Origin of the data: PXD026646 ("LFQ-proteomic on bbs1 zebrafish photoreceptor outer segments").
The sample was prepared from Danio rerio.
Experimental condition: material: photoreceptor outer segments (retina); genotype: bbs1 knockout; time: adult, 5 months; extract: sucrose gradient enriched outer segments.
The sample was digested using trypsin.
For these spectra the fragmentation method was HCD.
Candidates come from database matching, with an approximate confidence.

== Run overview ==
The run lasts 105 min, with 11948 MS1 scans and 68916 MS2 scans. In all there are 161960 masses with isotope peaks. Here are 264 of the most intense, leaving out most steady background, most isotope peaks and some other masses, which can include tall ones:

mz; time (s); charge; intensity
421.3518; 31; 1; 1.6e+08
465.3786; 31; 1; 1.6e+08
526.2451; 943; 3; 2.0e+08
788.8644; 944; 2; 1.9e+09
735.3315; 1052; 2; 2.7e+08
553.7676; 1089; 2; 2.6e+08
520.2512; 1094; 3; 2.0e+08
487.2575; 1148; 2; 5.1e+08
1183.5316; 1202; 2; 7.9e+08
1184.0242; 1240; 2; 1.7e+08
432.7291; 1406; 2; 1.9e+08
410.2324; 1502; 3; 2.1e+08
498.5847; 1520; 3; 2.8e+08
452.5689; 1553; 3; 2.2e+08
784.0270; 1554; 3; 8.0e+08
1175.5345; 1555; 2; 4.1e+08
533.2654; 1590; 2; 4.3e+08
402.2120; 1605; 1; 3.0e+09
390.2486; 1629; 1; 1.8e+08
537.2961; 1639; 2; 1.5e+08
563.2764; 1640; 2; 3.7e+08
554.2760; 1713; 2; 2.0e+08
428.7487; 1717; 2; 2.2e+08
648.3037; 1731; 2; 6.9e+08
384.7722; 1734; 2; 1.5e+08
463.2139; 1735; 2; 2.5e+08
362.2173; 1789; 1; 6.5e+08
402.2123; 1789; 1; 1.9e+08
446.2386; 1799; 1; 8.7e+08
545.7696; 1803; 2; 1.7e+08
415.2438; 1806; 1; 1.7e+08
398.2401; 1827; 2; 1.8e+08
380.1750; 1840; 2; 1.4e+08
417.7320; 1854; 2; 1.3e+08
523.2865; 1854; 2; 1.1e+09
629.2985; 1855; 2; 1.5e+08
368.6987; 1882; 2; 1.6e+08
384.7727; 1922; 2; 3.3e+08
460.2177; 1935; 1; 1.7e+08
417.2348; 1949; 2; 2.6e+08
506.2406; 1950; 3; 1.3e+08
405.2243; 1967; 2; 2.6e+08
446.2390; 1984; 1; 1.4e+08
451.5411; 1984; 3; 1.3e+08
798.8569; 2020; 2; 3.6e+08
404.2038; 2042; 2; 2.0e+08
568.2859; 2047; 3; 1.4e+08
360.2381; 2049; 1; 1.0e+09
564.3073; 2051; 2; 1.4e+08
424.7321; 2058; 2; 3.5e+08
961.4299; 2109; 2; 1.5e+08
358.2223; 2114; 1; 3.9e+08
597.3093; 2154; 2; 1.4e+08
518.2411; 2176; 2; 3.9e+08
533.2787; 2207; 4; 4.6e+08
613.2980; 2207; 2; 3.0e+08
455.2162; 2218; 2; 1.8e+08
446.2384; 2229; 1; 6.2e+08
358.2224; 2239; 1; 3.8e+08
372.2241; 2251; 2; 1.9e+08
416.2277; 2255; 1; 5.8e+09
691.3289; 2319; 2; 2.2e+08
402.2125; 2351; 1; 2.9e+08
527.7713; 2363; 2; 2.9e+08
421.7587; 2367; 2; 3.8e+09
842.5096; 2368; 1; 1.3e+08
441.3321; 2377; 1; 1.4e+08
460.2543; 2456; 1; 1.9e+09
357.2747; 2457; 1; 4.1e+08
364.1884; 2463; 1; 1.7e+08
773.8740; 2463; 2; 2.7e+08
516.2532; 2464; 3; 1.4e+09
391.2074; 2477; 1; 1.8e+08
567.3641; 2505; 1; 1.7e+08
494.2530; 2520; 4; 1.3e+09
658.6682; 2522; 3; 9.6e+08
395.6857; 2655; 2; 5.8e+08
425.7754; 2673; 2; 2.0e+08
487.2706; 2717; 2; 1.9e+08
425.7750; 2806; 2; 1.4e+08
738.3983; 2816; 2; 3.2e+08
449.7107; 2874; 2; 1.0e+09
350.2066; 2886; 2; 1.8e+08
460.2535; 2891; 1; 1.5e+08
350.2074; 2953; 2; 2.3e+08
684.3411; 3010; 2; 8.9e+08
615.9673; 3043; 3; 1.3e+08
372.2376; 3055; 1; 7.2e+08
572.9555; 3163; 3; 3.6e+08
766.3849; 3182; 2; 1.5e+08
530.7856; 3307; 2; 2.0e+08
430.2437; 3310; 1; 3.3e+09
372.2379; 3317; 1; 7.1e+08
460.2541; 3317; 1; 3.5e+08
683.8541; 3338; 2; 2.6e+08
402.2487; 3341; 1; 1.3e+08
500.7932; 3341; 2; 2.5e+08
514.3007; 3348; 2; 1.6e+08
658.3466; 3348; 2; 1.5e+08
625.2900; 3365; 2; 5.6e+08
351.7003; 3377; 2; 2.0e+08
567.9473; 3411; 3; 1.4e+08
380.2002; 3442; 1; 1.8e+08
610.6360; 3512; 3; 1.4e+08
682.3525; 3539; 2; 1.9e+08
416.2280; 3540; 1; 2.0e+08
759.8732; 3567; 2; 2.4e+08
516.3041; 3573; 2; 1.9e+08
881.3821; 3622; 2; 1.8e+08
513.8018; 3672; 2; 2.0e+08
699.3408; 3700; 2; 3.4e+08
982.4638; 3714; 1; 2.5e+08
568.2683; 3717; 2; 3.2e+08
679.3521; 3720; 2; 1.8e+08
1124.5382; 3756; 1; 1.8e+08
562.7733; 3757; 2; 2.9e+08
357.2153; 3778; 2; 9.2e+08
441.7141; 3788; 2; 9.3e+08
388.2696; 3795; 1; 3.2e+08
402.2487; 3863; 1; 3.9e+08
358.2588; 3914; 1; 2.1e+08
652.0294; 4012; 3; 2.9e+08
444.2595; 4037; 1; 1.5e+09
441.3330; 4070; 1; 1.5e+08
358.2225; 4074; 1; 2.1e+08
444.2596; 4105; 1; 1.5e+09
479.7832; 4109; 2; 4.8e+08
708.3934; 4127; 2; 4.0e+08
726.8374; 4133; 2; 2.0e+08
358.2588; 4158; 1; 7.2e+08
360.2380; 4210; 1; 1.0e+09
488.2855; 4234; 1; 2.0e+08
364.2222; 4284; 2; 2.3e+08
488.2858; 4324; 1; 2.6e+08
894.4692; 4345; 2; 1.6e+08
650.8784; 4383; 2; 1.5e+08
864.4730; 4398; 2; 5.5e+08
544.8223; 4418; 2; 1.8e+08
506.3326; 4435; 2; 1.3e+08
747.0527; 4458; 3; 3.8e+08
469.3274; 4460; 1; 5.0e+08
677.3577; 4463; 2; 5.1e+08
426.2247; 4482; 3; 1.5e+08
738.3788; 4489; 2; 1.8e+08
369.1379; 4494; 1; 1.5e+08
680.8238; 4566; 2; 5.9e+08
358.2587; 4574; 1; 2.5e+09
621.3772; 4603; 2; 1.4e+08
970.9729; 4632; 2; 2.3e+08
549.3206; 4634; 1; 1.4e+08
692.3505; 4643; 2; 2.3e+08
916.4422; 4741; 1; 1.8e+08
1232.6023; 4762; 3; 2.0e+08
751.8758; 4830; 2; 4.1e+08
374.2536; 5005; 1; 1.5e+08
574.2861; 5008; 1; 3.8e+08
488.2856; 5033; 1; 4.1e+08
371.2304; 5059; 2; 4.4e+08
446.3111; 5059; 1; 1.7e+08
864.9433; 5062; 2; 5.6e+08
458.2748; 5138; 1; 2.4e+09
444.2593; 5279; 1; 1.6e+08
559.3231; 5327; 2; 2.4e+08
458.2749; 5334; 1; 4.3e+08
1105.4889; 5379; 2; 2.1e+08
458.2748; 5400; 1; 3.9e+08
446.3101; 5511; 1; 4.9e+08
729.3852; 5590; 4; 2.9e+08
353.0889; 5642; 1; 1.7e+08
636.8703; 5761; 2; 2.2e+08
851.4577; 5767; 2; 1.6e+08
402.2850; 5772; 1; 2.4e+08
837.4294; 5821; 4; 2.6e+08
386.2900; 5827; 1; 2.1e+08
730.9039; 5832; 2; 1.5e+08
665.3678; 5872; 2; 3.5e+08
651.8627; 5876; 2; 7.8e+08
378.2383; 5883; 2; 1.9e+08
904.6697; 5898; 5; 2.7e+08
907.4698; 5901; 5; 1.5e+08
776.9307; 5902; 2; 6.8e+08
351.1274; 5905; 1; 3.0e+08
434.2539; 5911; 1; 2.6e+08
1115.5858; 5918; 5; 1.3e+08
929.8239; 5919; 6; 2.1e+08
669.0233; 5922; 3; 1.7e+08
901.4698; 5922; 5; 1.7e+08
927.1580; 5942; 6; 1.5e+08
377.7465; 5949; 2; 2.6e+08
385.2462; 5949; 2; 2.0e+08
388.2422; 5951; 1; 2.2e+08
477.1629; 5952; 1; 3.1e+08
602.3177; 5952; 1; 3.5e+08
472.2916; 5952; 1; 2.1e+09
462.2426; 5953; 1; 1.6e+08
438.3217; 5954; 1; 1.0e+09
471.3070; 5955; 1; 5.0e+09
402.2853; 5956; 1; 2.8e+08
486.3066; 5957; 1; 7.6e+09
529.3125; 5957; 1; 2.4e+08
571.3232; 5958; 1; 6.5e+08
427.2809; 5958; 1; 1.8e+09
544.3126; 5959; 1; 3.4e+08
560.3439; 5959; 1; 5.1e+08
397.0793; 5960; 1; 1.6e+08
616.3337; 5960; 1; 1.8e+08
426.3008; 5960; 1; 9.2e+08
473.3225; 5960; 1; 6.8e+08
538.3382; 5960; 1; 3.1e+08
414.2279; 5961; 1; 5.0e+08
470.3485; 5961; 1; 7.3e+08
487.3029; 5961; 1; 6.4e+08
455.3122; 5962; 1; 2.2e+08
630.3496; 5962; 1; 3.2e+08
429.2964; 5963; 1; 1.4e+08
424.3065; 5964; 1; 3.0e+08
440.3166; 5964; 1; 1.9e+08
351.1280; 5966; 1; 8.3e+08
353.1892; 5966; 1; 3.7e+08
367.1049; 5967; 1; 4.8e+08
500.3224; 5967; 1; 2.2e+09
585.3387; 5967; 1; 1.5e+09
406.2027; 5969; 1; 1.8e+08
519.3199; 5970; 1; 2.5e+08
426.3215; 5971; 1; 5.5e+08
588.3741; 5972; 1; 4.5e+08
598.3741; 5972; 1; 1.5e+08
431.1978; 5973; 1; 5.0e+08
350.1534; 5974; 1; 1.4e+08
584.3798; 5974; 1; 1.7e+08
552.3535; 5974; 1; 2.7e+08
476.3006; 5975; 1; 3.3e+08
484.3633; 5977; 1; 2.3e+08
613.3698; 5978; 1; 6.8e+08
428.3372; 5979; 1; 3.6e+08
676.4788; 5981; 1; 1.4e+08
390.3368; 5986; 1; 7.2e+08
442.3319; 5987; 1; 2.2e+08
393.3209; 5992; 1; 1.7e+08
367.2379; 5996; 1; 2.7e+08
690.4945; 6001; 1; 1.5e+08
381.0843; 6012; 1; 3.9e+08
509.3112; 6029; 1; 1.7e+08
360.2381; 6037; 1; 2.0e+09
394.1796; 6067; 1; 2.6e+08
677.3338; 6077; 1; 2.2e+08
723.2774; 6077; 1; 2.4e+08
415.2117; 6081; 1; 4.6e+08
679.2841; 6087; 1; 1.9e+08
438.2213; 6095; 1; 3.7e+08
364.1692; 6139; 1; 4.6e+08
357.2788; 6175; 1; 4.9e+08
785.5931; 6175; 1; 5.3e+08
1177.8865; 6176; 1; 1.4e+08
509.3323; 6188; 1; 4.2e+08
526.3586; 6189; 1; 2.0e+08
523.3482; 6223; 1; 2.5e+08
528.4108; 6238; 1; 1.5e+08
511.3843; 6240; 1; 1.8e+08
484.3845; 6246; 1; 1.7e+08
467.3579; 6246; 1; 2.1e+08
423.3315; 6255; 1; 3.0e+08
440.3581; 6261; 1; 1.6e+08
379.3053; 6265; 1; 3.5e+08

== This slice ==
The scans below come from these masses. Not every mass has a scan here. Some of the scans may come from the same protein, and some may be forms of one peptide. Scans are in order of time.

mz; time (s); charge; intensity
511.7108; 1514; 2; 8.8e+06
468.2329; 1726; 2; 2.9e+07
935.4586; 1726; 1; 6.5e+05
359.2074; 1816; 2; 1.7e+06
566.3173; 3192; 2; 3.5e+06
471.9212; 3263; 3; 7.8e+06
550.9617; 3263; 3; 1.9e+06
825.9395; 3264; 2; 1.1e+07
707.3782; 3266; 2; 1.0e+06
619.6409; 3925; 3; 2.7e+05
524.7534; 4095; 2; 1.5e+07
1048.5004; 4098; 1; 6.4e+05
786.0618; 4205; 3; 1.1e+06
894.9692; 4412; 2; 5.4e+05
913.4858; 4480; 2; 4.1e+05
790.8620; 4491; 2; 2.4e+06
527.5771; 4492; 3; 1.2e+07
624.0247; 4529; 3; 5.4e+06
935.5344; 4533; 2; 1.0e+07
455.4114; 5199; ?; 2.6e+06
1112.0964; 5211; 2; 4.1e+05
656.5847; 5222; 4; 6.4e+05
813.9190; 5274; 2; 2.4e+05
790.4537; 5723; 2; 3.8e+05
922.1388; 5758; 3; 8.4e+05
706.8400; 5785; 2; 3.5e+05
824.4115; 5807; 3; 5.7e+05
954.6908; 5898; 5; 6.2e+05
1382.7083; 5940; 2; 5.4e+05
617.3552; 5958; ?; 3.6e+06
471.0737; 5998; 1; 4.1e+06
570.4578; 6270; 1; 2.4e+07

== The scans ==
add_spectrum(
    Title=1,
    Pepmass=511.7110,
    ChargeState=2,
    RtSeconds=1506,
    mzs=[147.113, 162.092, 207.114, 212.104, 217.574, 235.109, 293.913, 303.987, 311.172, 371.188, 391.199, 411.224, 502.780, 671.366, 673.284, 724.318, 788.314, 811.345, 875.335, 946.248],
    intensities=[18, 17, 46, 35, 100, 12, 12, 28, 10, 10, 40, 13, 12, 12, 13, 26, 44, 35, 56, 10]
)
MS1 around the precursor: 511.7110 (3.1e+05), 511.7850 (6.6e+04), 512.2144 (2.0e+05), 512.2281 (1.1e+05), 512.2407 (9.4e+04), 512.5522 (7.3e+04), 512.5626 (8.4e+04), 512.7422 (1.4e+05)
Call: FSDDM[Oxidation]YTK, 0.99
Protein: NAD(P) transhydrogenase, mitochondrial isoform X1 (nnt, A0AC58I8H8)
Fragment assignments:
- a2, 207.114
- y6, 788.314
- y7-CH4SO, 811.345
- y6-CH4SO, 724.318
- y1, 147.113
- y3, 411.224
- y5, 673.284
- b2, 235.109

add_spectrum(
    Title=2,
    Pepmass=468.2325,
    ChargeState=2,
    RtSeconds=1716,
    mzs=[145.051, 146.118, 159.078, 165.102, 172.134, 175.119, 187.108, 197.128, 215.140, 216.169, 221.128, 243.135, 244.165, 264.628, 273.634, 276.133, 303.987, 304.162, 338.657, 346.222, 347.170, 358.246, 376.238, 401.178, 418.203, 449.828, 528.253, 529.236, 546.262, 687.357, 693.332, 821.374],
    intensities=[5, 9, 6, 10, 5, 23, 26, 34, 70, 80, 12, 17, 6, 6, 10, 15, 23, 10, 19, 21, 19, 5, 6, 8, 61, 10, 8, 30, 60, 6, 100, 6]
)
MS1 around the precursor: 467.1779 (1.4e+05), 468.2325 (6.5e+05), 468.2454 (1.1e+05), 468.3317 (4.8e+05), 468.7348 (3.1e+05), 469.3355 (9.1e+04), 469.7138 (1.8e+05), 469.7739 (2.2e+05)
Call: EIFQNER, 0.99
Protein: NAD(P) transhydrogenase, mitochondrial isoform X1 (nnt, A0AC58I8H8)
Fragment assignments:
- y5, 693.332
- a2, 215.140
- y3, 418.203
- y4, 546.262
- y4-NH3, 529.236
- y1, 175.119
- y5++, 347.170
- y5-NH3++, 338.657
- b2, 243.135
- internal FQ, 276.133
- y4++, 273.634
- y2, 304.162
- y3-NH3, 401.178
- y4-H2O, 528.253
- y4-H2O++, 264.628

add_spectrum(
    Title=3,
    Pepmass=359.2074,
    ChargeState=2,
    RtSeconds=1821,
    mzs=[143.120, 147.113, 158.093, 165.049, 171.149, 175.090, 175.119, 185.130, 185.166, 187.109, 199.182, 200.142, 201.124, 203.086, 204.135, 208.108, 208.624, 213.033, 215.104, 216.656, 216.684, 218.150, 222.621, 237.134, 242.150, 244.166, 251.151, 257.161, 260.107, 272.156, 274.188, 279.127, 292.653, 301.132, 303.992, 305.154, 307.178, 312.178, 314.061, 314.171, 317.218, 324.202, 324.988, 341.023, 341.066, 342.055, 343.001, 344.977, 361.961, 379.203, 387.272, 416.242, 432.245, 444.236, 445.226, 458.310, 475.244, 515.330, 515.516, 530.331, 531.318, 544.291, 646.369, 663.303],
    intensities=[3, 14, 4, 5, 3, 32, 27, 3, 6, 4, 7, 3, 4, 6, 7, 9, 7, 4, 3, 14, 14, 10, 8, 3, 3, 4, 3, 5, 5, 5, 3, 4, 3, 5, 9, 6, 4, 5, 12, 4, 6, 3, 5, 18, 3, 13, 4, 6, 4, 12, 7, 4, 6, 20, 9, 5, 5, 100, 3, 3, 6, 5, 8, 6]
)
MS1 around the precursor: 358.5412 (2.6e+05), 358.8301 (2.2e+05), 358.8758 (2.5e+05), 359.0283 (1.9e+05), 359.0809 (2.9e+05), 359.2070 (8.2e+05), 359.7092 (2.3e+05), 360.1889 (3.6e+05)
Call: AMGAIVR, 0.99
Protein: NAD(P) transhydrogenase, mitochondrial isoform X1 (nnt, A0AC58I8H8)
Fragment assignments:
- y5, 515.330
- a2, 175.090
- y1, 175.119
- y6, 646.369
- y3, 387.272
- b2, 203.086
- y2-NH3, 257.161
- y4, 458.310
- b3, 260.107
- y1-NH3, 158.093
- internal AI, 185.130
- y2, 274.188
- internal GAI, 242.150

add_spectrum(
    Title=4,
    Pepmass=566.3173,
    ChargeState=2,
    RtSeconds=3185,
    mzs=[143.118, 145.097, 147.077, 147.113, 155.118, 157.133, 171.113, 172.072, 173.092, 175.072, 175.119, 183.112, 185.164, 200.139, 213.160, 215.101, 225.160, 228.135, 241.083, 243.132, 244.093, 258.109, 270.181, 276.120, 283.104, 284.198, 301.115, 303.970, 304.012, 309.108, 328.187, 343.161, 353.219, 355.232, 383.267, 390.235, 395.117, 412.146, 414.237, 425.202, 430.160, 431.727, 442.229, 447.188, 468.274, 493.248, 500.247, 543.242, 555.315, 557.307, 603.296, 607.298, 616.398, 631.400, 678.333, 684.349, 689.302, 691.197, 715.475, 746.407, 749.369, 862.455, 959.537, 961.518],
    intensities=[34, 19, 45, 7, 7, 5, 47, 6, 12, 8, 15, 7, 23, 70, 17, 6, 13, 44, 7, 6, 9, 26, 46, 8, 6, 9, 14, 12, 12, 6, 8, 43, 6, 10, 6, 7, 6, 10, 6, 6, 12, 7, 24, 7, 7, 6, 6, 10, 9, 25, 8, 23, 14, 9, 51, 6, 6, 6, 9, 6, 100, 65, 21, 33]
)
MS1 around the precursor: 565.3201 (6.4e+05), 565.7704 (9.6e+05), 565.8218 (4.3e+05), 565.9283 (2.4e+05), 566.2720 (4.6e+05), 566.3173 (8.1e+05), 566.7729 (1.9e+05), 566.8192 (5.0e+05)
Call: AVVLAANNFGR, 0.99
Protein: NAD(P) transhydrogenase, mitochondrial isoform X1 (nnt, A0AC58I8H8)
Fragment assignments:
- y7, 749.369
- y8, 862.455
- y6, 678.333
- b2, 171.113
- b3, 270.181
- a2, 143.118
- y9, 961.518
- prec-H2O++, 557.307
- y5, 607.298
- internal VL-CO, 185.164
- internal VL, 213.160
- y1, 175.119
- internal VLAA, 355.232
- internal VLA, 284.198
- y8++, 431.727
- b4, 383.267
- y4, 493.248

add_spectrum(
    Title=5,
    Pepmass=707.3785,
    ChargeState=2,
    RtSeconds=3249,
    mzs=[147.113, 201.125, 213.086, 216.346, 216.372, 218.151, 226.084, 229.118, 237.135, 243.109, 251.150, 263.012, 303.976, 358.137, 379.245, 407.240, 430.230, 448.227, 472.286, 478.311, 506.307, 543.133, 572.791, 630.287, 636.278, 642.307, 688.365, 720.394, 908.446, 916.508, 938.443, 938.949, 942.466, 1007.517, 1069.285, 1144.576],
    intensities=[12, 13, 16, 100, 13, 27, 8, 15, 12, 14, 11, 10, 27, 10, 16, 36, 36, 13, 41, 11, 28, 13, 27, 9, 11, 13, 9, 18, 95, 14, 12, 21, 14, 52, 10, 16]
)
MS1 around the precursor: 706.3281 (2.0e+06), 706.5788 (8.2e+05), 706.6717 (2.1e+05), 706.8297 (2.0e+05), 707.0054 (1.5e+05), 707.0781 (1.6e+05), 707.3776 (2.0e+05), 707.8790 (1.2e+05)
Call: GVIHVGYTDIPSR, 0.90
Protein: NAD(P) transhydrogenase, mitochondrial isoform X1 (nnt, A0AC58I8H8)
Fragment assignments:
- y8, 908.446
- y9, 1007.517
- y4, 472.286
- b4, 407.240
- b5, 506.307
- y10++, 572.791
- a4, 379.245
- y10, 1144.576
- b9, 942.466
- a5, 478.311
- y6, 688.365

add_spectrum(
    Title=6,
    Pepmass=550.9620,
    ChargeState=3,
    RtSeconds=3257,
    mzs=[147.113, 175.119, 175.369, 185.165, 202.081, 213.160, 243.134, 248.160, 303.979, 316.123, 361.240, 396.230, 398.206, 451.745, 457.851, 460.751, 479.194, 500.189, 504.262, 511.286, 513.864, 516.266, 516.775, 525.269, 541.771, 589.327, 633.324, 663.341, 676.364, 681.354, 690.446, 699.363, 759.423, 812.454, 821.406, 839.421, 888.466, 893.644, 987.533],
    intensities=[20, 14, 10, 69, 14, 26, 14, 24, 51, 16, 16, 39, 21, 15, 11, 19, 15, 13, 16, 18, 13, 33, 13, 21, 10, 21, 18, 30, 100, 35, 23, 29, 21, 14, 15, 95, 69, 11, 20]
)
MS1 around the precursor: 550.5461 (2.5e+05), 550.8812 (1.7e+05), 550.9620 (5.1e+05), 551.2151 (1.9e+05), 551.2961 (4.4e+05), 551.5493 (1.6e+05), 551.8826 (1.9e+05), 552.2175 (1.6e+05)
Call: LPTQASTLYSNNITK, 0.99
Protein: NAD(P) transhydrogenase, mitochondrial isoform X1 (nnt, A0AC58I8H8)
Fragment assignments:
- y6, 676.364
- y7, 839.421
- b7-H2O, 681.354
- b7, 699.363
- y2, 248.160
- y5, 589.327
- y1, 147.113
- b5, 511.286
- internal SNN, 316.123
- y3, 361.240
- y7-H2O, 821.406
- b8, 812.454

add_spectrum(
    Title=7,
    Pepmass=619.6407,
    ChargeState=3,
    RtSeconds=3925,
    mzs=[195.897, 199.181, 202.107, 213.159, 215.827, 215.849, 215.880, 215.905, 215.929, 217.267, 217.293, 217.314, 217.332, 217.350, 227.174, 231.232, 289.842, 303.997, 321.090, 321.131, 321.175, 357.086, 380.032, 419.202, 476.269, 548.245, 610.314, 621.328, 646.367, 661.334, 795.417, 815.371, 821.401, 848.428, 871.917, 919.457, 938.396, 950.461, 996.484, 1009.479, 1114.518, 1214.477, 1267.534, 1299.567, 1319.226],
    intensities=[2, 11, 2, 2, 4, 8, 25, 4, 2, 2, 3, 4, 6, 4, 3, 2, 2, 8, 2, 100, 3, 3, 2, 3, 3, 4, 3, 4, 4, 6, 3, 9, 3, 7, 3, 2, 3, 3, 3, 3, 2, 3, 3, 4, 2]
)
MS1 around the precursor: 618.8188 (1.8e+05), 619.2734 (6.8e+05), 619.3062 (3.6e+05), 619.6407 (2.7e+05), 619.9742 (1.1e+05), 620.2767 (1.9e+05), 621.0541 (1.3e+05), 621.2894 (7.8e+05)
Call: LLSDKGEYEEAMETLK at M+1, 0.85
Protein: peptidylprolyl isomerase (fkbp16, A0AB13AB38)
Fragment assignments:
- a2, 199.181
- y14++, 815.371
- y9-H2O++, 548.245
- y5, 621.328
- y11, 1299.567
- b2, 227.174
- y7, 821.401
- y8, 950.461
- y15++, 871.917

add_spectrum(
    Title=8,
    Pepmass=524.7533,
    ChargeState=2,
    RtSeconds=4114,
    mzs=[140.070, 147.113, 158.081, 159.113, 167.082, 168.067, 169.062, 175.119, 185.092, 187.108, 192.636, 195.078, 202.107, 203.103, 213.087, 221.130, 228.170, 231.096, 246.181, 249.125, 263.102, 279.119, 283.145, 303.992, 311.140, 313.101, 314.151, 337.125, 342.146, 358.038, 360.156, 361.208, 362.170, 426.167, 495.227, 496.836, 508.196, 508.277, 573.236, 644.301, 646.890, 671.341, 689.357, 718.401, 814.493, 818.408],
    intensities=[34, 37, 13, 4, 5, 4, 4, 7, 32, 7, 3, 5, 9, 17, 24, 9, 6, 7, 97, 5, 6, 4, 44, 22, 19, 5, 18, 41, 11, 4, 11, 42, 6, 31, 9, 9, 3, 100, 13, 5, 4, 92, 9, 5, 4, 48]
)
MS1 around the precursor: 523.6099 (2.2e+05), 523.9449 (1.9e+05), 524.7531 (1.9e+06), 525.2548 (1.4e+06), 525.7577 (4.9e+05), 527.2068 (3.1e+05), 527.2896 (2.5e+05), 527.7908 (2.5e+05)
Call: ETFYFDVK, 0.99
Protein: NAD(P) transhydrogenase, mitochondrial isoform X1 (nnt, A0AC58I8H8)
Fragment assignments:
- y4, 508.277
- y2, 246.181
- y5, 671.341
- y6, 818.408
- internal FY-CO, 283.145
- y3, 361.208
- y1, 147.113
- internal YFD, 426.167
- b2-H2O, 213.087
- internal FY, 311.140
- a2, 203.103
- internal FYFD, 573.236
- b3-H2O, 360.156
- internal TF-CO, 221.130
- b2, 231.096
- internal FD, 263.102
- internal FDV, 362.170
- y2-H2O, 228.170
- internal TF, 249.125

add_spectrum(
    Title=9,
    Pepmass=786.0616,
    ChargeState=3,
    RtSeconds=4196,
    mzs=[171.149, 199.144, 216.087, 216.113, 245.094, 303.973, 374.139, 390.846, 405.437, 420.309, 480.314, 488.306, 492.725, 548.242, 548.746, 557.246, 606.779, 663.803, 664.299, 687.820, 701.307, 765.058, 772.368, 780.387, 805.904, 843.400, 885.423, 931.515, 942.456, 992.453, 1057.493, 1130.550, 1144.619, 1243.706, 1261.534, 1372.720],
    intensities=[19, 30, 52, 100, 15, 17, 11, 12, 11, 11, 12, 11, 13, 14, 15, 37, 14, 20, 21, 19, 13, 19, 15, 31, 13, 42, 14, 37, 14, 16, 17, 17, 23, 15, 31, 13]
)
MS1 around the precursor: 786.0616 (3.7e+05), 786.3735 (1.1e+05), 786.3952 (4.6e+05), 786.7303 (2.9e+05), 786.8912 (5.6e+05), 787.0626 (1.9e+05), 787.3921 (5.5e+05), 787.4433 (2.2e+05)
Call: PM[Oxidation]EITGTHTEVNVDQTVDLIK, 0.90
Protein: NAD(P) transhydrogenase, mitochondrial isoform X1 (nnt, A0AC58I8H8)
Fragment assignments:
- y8, 931.515
- b10++, 557.246
- prec-NH3+++, 780.387
- y10, 1144.619
- b12++ iso1, 664.299
- b12++, 663.803
- b18++, 992.453
- b2, 245.094
- y11, 1243.706
- b10-H2O++ iso1, 548.746
- b10-H2O++, 548.242
- b11++, 606.779
- b9++, 492.725
- y12, 1372.720
- b3, 374.139
- y4, 488.306

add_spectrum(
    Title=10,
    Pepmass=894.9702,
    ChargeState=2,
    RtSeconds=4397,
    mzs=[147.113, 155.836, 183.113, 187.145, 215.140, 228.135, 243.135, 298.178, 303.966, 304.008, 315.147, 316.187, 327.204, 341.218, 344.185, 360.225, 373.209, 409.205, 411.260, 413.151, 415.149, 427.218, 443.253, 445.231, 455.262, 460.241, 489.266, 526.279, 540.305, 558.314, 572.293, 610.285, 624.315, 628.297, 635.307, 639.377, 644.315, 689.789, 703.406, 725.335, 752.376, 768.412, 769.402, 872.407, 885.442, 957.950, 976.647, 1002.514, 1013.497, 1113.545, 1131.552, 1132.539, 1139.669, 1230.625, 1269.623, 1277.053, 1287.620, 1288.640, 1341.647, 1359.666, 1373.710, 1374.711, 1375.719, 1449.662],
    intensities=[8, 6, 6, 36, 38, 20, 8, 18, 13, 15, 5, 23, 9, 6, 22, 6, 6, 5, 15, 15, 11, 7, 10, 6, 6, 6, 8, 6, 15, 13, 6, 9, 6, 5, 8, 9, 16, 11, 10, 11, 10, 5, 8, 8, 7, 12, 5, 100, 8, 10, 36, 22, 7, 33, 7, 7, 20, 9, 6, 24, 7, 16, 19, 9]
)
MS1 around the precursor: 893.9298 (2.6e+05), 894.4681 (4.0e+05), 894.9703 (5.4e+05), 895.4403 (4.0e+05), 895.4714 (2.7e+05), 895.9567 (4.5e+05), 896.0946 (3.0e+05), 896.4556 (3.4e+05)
Call: no reliable match
Part of the spectrum fits: TITLEVEPSDTIENVK, 2+, precursor 894.47. Ions: y1 147.113, b2 215.140, b3 316.187, y3 360.225, y4 489.266, b5 558.314, y9 1002.514, y10 1131.552, y11 1230.625, y12 1359.666

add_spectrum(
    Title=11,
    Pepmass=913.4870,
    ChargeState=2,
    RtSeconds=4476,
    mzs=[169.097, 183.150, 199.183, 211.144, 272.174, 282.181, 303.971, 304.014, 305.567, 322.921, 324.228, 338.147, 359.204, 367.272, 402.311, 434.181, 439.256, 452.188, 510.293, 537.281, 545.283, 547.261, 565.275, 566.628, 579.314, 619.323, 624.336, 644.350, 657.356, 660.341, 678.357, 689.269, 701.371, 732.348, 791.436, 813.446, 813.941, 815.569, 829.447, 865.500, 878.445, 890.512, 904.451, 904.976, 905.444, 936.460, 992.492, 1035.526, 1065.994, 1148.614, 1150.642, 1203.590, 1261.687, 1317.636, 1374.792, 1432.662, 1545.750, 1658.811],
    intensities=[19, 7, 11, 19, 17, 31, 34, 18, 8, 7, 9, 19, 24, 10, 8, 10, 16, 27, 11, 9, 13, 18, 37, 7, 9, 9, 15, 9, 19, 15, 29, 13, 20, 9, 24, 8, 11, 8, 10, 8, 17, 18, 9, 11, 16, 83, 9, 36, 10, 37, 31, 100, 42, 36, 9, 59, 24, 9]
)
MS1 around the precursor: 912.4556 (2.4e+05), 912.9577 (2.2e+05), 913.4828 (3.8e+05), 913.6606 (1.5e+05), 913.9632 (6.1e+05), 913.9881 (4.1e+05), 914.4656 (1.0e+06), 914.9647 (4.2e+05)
Call: EAHNIIIVPGYGLC[Carbamidomethyl]AAK, 0.99
Protein: NAD(P) transhydrogenase, mitochondrial isoform X1 (nnt, A0AC58I8H8)
Fragment assignments:
- y9, 936.460
- y12, 1261.687
- b5, 565.275
- y11, 1148.614
- y10, 1035.526
- b6, 678.357
- b4, 452.188
- b7, 791.436
- b3, 338.147
- b5-H2O, 547.261
- b8, 890.512
- b12-NH3++, 624.336
- b6-H2O, 660.341
- y5-NH3, 545.283
- prec-NH3++, 904.976
- y15++ iso1, 813.941
- b4-H2O, 434.181
- a5, 537.281
- y13, 1374.792
- y6, 619.323
- y15++, 813.446

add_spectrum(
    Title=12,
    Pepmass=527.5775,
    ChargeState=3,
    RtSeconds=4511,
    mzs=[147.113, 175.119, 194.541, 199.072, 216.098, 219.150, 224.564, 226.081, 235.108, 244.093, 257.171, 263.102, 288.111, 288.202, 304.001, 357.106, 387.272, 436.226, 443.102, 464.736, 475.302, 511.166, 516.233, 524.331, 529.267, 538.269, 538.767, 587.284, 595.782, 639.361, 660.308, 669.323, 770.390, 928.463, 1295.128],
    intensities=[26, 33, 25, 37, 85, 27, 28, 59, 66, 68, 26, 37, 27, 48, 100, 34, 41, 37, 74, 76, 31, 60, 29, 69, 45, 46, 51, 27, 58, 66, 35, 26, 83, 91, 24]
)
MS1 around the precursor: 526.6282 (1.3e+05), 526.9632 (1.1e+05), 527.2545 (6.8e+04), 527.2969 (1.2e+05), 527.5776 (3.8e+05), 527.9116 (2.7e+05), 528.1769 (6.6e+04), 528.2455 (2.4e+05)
Call: NEFDFGTMDHVIR, 0.99
Protein: NAD(P) transhydrogenase, mitochondrial isoform X1 (nnt, A0AC58I8H8)
Fragment assignments:
- y8, 928.463
- a2, 216.098
- y6, 770.390
- y8++, 464.736
- y4, 524.331
- b2, 244.093
- y5, 639.361
- internal FD-CO, 235.108
- b2-H2O, 226.081
- y10++, 595.782
- y9++ iso1, 538.767
- y2, 288.202
- y9++, 538.269
- y9-H2O++, 529.267
- y3, 387.272
- internal FD, 263.102
- y7++, 436.226
- y11-H2O++, 660.308
- y1, 175.119
- y11++, 669.323

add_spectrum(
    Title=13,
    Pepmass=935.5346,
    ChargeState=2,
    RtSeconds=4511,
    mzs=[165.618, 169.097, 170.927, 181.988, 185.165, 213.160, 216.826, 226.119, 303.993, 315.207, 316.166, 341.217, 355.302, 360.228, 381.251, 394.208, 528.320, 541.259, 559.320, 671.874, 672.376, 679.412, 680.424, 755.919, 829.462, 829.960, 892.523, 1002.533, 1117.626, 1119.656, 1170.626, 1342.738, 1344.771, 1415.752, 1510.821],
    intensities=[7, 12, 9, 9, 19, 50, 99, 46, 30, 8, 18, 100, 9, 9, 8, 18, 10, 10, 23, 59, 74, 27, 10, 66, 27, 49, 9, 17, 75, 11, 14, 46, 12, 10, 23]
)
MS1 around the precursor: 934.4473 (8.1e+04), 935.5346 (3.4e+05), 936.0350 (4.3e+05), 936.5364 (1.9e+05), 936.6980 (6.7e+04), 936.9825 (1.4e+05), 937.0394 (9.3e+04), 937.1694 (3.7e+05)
Call: VLFPAPQPQNVPVAAPPK, 0.90
Protein: NAD(P) transhydrogenase, mitochondrial isoform X1 (nnt, A0AC58I8H8)
Fragment assignments:
- y3, 341.217
- y11, 1117.626
- y13++ iso1, 672.376
- y15++, 755.919
- y13++, 671.874
- b2, 213.160
- y16++ iso1, 829.960
- y13, 1342.738
- internal PQ, 226.119
- y7, 679.412
- y16++, 829.462
- y15, 1510.821
- y11++, 559.320
- a2, 185.165
- internal PAPQ, 394.208
- internal FPA, 316.166
- internal PA, 169.097
- b5, 528.320
- y9, 892.523
- b3, 360.228

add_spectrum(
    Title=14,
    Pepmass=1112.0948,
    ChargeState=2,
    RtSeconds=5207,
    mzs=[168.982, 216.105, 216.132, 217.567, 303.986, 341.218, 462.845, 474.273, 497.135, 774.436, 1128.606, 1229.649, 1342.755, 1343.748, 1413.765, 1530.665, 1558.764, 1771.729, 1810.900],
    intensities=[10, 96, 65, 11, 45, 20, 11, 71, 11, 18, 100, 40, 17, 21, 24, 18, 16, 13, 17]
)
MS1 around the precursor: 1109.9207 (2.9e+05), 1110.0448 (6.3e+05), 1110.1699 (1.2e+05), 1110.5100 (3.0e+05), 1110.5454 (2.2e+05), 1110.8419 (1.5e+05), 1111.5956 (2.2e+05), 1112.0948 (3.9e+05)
Call: VLQAGPENALTPAWGQEVTLK at M+1, 0.90
Protein: peptidylprolyl isomerase (fkbp16, A0AB13AB38)
Fragment assignments:
- y10, 1128.606
- y11, 1229.649
- y13, 1413.765
- y12 iso1, 1343.748
- b3, 341.218
- y7, 774.436
- y12, 1342.755

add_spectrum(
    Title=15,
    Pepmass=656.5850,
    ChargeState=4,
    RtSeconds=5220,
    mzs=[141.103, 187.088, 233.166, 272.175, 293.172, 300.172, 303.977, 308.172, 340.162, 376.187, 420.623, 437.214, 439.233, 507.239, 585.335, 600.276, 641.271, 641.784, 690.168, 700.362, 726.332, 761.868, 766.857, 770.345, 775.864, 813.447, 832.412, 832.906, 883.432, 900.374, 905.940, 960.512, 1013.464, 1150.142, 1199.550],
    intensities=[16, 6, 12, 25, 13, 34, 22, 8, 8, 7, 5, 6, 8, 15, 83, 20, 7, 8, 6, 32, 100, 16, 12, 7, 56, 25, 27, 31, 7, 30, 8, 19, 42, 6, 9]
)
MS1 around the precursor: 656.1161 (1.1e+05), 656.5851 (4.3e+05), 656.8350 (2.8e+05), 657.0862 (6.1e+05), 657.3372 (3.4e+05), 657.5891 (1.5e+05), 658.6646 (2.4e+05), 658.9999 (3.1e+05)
Call: LGHFDEALHTSQDVLFLDPQNVK, 0.90
Protein: peptidylprolyl isomerase (fkbp16, A0AB13AB38)
Fragment assignments:
- b13++, 726.332
- y5, 585.335
- b14++, 775.864
- y6, 700.362
- b15++, 832.412
- y7, 813.447
- y8, 960.512
- y5++, 293.172
- b14-H2O++, 766.857
- b16++, 905.940
- b3, 308.172
- internal PQN, 340.162
- internal LHTS, 439.233
- b7, 770.345
- b8, 883.432
- internal FLD, 376.187

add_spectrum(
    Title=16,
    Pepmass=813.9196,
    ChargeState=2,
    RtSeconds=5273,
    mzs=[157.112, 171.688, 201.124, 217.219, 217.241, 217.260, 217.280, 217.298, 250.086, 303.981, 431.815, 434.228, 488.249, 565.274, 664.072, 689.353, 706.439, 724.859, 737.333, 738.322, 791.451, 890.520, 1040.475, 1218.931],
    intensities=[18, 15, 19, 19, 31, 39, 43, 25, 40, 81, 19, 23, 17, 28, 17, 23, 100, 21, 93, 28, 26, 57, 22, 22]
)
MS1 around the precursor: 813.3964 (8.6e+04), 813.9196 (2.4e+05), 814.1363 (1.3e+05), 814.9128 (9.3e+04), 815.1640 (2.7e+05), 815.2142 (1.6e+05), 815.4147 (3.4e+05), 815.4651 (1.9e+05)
Relative to scan 11, the neutral mass is about 199.13 Da lighter. The peaks in common include scan 11's b5, b7 and b8. Shifted by that mass: scan 11's y9 to 737.333 (y7 here).
Call: EAHNIIIVPGYGLC[Carbamidomethyl]A, 0.85
Protein: NAD(P) transhydrogenase, mitochondrial isoform X1 (nnt, A0AC58I8H8)
Fragment assignments:
- y7, 737.333
- b8, 890.520
- y2, 250.086
- b5, 565.274
- b7, 791.451

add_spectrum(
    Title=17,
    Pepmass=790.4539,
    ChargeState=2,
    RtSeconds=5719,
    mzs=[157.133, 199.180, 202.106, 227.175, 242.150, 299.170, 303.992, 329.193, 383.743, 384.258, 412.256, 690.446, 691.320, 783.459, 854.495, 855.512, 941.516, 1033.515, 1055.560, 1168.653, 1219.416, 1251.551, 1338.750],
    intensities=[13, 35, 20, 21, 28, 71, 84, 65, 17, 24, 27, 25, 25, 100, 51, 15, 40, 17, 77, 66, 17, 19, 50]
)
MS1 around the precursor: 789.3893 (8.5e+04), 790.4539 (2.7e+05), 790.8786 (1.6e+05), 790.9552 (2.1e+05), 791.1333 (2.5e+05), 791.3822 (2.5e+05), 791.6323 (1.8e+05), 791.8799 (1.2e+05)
Call: LQGLLNSAPLMLPGR, 0.99
Protein: NAD(P) transhydrogenase, mitochondrial isoform X1 (nnt, A0AC58I8H8)
Fragment assignments:
- y7, 783.459
- y10, 1055.560
- b3, 299.170
- y11, 1168.653
- y3, 329.193
- y8, 854.495
- y13, 1338.750
- y9, 941.516
- internal LL-CO, 199.180
- b2, 242.150
- b4, 412.256
- a4, 384.258
- internal LL, 227.175

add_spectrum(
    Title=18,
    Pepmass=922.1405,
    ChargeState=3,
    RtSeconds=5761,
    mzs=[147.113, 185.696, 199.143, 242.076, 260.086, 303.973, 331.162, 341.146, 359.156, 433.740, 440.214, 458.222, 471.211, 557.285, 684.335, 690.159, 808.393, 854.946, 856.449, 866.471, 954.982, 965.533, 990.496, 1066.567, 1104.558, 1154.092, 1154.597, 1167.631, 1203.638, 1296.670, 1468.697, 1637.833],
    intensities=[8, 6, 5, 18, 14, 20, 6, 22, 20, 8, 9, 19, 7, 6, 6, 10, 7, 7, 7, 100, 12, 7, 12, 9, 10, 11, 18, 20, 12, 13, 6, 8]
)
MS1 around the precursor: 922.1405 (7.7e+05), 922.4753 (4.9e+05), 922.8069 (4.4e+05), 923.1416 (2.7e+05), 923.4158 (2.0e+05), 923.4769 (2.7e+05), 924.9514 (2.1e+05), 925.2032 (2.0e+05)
Call: DGSVVVDLAAEAGGNIETTVPGELSVHK, 0.90
Protein: NAD(P) transhydrogenase, mitochondrial isoform X1 (nnt, A0AC58I8H8)
Fragment assignments:
- y8, 866.471
- b4-H2O, 341.146
- b4, 359.156
- y11, 1167.631
- b5, 458.222
- y23++ iso1, 1154.597
- b3-H2O, 242.076
- b3, 260.086
- y12, 1296.670
- y24++, 1203.638
- y19++, 954.982
- y20++, 990.496
- y23++, 1154.092
- y22++, 1104.558
- b5-H2O, 440.214
- y1, 147.113
- y8++, 433.740
- y16, 1637.833
- y9, 965.533
- b9, 856.449
- y17++, 854.946
- b6, 557.285
- a4, 331.162
- internal VV, 199.143

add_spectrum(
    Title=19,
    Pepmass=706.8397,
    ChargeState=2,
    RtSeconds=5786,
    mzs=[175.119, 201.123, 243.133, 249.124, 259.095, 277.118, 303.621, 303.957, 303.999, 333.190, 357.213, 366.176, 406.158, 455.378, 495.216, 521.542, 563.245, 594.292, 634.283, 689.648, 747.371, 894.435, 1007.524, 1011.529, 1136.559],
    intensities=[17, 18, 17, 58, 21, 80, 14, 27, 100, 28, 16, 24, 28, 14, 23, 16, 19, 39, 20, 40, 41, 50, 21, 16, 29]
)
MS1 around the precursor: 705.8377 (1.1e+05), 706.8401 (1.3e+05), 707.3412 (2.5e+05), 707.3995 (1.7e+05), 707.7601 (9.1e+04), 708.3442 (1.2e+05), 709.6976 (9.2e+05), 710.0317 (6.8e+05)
Call: FEELFLADDWK, 0.99
Protein: peptidylprolyl isomerase (fkbp16, A0AB13AB38)
Fragment assignments:
- b2, 277.118
- a2, 249.124
- y7, 894.435
- y6, 747.371
- y9, 1136.559
- y2, 333.190
- b3, 406.158
- y8, 1007.524
- internal EE, 259.095
- y5, 634.283
- y4, 563.245
- internal EL, 243.133

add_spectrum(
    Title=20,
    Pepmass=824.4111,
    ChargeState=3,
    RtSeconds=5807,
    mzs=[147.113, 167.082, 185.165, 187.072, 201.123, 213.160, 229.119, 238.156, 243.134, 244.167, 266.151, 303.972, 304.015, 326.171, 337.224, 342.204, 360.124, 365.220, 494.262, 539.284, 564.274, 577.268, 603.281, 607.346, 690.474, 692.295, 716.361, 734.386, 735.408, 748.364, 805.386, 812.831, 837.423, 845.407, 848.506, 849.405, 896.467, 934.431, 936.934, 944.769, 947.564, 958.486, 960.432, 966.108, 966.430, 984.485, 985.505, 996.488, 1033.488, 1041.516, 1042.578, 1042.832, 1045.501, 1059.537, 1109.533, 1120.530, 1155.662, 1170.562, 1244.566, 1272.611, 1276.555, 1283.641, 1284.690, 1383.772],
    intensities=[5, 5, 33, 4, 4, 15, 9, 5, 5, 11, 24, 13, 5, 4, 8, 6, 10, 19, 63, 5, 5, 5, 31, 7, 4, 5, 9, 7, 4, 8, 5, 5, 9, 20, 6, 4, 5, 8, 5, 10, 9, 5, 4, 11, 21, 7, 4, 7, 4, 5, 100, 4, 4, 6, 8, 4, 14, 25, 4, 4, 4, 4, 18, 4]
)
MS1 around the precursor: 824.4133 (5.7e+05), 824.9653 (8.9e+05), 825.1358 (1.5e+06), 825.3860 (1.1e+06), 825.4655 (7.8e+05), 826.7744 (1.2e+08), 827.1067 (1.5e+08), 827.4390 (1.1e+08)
Call: IREYFGAFGEIETIELPM[Oxidation]DPK, 0.99
Protein: Heterogeneous nuclear ribonucleoprotein A/B (hnrnpaba, Q6NYU8)
Fragment assignments:
- y5, 603.281
- b10, 1170.562
- y7, 845.407
- y2, 244.167
- internal PM[Oxidation]D, 360.124
- y6, 716.361
- b7, 837.423
- b8, 984.485
- y9, 1059.537
- y8, 958.486
- b10-NH3++, 577.268
- y1, 147.113
- y5-CH4SO, 539.284
- b9, 1041.516
- b11, 1283.641

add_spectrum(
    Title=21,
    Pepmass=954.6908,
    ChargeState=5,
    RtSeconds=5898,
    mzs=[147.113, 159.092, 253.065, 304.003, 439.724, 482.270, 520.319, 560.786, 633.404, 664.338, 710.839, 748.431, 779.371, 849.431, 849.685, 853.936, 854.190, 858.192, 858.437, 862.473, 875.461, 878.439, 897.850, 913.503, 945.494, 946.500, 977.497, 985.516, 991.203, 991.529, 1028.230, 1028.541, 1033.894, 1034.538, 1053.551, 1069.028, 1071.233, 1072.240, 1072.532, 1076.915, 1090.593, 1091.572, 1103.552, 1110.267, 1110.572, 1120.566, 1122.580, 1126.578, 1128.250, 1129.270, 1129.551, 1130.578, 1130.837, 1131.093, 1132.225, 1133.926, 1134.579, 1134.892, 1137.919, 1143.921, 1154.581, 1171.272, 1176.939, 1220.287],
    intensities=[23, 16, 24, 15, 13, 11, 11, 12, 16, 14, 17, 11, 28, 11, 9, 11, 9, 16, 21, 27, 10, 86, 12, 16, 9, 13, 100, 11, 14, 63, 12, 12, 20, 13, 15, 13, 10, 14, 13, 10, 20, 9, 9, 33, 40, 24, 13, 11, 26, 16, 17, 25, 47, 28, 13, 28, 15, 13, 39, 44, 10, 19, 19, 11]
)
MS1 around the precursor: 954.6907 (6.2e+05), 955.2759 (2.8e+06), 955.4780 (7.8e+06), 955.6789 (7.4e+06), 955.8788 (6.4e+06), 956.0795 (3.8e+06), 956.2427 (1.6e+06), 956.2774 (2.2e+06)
Call: none found

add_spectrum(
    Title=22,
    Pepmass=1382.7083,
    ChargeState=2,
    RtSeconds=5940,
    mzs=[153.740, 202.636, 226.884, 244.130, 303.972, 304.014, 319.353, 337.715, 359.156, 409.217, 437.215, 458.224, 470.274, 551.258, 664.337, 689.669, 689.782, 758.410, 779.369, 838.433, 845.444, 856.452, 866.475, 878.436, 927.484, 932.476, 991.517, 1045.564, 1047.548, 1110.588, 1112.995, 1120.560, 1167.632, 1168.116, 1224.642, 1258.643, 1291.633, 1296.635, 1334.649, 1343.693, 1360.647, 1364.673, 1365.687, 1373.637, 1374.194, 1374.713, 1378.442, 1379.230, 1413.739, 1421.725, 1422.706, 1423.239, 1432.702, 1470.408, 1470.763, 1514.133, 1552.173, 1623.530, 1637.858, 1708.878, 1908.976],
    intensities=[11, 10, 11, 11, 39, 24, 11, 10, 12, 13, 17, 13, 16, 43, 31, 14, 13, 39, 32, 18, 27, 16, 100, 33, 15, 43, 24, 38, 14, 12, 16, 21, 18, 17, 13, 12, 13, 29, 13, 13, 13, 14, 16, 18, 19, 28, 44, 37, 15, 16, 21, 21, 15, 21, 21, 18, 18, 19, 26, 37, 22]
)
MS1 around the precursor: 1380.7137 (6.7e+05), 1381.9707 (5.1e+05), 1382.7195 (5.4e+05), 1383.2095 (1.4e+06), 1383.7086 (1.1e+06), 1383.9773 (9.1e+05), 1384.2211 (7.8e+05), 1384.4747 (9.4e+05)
Same neutral mass as scan 18, at another charge, but 3 min later. Shared peaks include that scan's b4, b5, b9, y8, y11 and y16.
Call: DGSVVVDLAAEAGGNIETTVPGELSVHK, 0.90
Protein: NAD(P) transhydrogenase, mitochondrial isoform X1 (nnt, A0AC58I8H8)
Fragment assignments:
- y8, 866.475
- y17, 1708.878
- y16, 1637.858
- y19, 1908.976
- prec-NH3++, 1374.194
- y11, 1167.632
- b9-H2O, 838.433
- b9, 856.452
- y4, 470.274
- b10, 927.484
- b5, 458.224
- b4, 359.156
- internal GSV, 244.130

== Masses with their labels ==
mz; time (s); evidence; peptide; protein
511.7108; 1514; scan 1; FSDDM[Oxidation]YTK; nnt
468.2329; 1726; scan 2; EIFQNER; nnt
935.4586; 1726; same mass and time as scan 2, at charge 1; EIFQNER; nnt
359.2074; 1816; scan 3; AMGAIVR; nnt
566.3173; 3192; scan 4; AVVLAANNFGR; nnt
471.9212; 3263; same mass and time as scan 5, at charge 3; GVIHVGYTDIPSR; nnt
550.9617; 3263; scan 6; LPTQASTLYSNNITK; nnt
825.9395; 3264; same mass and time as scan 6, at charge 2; LPTQASTLYSNNITK; nnt
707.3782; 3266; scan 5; GVIHVGYTDIPSR; nnt
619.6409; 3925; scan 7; LLSDKGEYEEAMETLK at M+1; fkbp16
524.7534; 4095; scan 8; ETFYFDVK; nnt
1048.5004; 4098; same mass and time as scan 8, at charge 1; ETFYFDVK; nnt
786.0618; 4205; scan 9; PM[Oxidation]EITGTHTEVNVDQTVDLIK; nnt
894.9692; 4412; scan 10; unknown; -
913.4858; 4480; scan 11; EAHNIIIVPGYGLC[Carbamidomethyl]AAK; nnt
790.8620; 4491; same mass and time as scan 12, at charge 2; NEFDFGTMDHVIR; nnt
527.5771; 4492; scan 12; NEFDFGTMDHVIR; nnt
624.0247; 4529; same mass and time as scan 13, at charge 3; VLFPAPQPQNVPVAAPPK; nnt
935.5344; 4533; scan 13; VLFPAPQPQNVPVAAPPK; nnt
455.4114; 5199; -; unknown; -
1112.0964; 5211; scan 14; VLQAGPENALTPAWGQEVTLK at M+1; fkbp16
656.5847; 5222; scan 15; LGHFDEALHTSQDVLFLDPQNVK; fkbp16
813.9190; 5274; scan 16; EAHNIIIVPGYGLC[Carbamidomethyl]A; nnt
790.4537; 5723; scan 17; LQGLLNSAPLMLPGR; nnt
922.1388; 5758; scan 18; DGSVVVDLAAEAGGNIETTVPGELSVHK; nnt
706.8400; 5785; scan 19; FEELFLADDWK; fkbp16
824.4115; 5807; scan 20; IREYFGAFGEIETIELPM[Oxidation]DPK; hnrnpaba
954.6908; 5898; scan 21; unknown; -
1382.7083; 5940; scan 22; DGSVVVDLAAEAGGNIETTVPGELSVHK; nnt
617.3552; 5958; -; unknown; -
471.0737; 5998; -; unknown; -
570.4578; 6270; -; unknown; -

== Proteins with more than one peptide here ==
- Scans 1, 2, 3, 4, 5, 6, 8, 9, 11, 12, 13, 16, 17, 18 and 22: 14 peptides of NAD(P) transhydrogenase, mitochondrial isoform X1 (nnt, A0AC58I8H8). These scans cover residues 60-66, 97-104, 199-209, 244-250, 335-390, 400-420, 430-447, 759-773 and 898-935 of its 1079 residues.
- Scans 7, 14, 15 and 19: 4 peptides of peptidylprolyl isomerase (fkbp16, A0AB13AB38). These scans cover residues 171-181, 193-213, 374-396 and 404-419 of its 504 residues.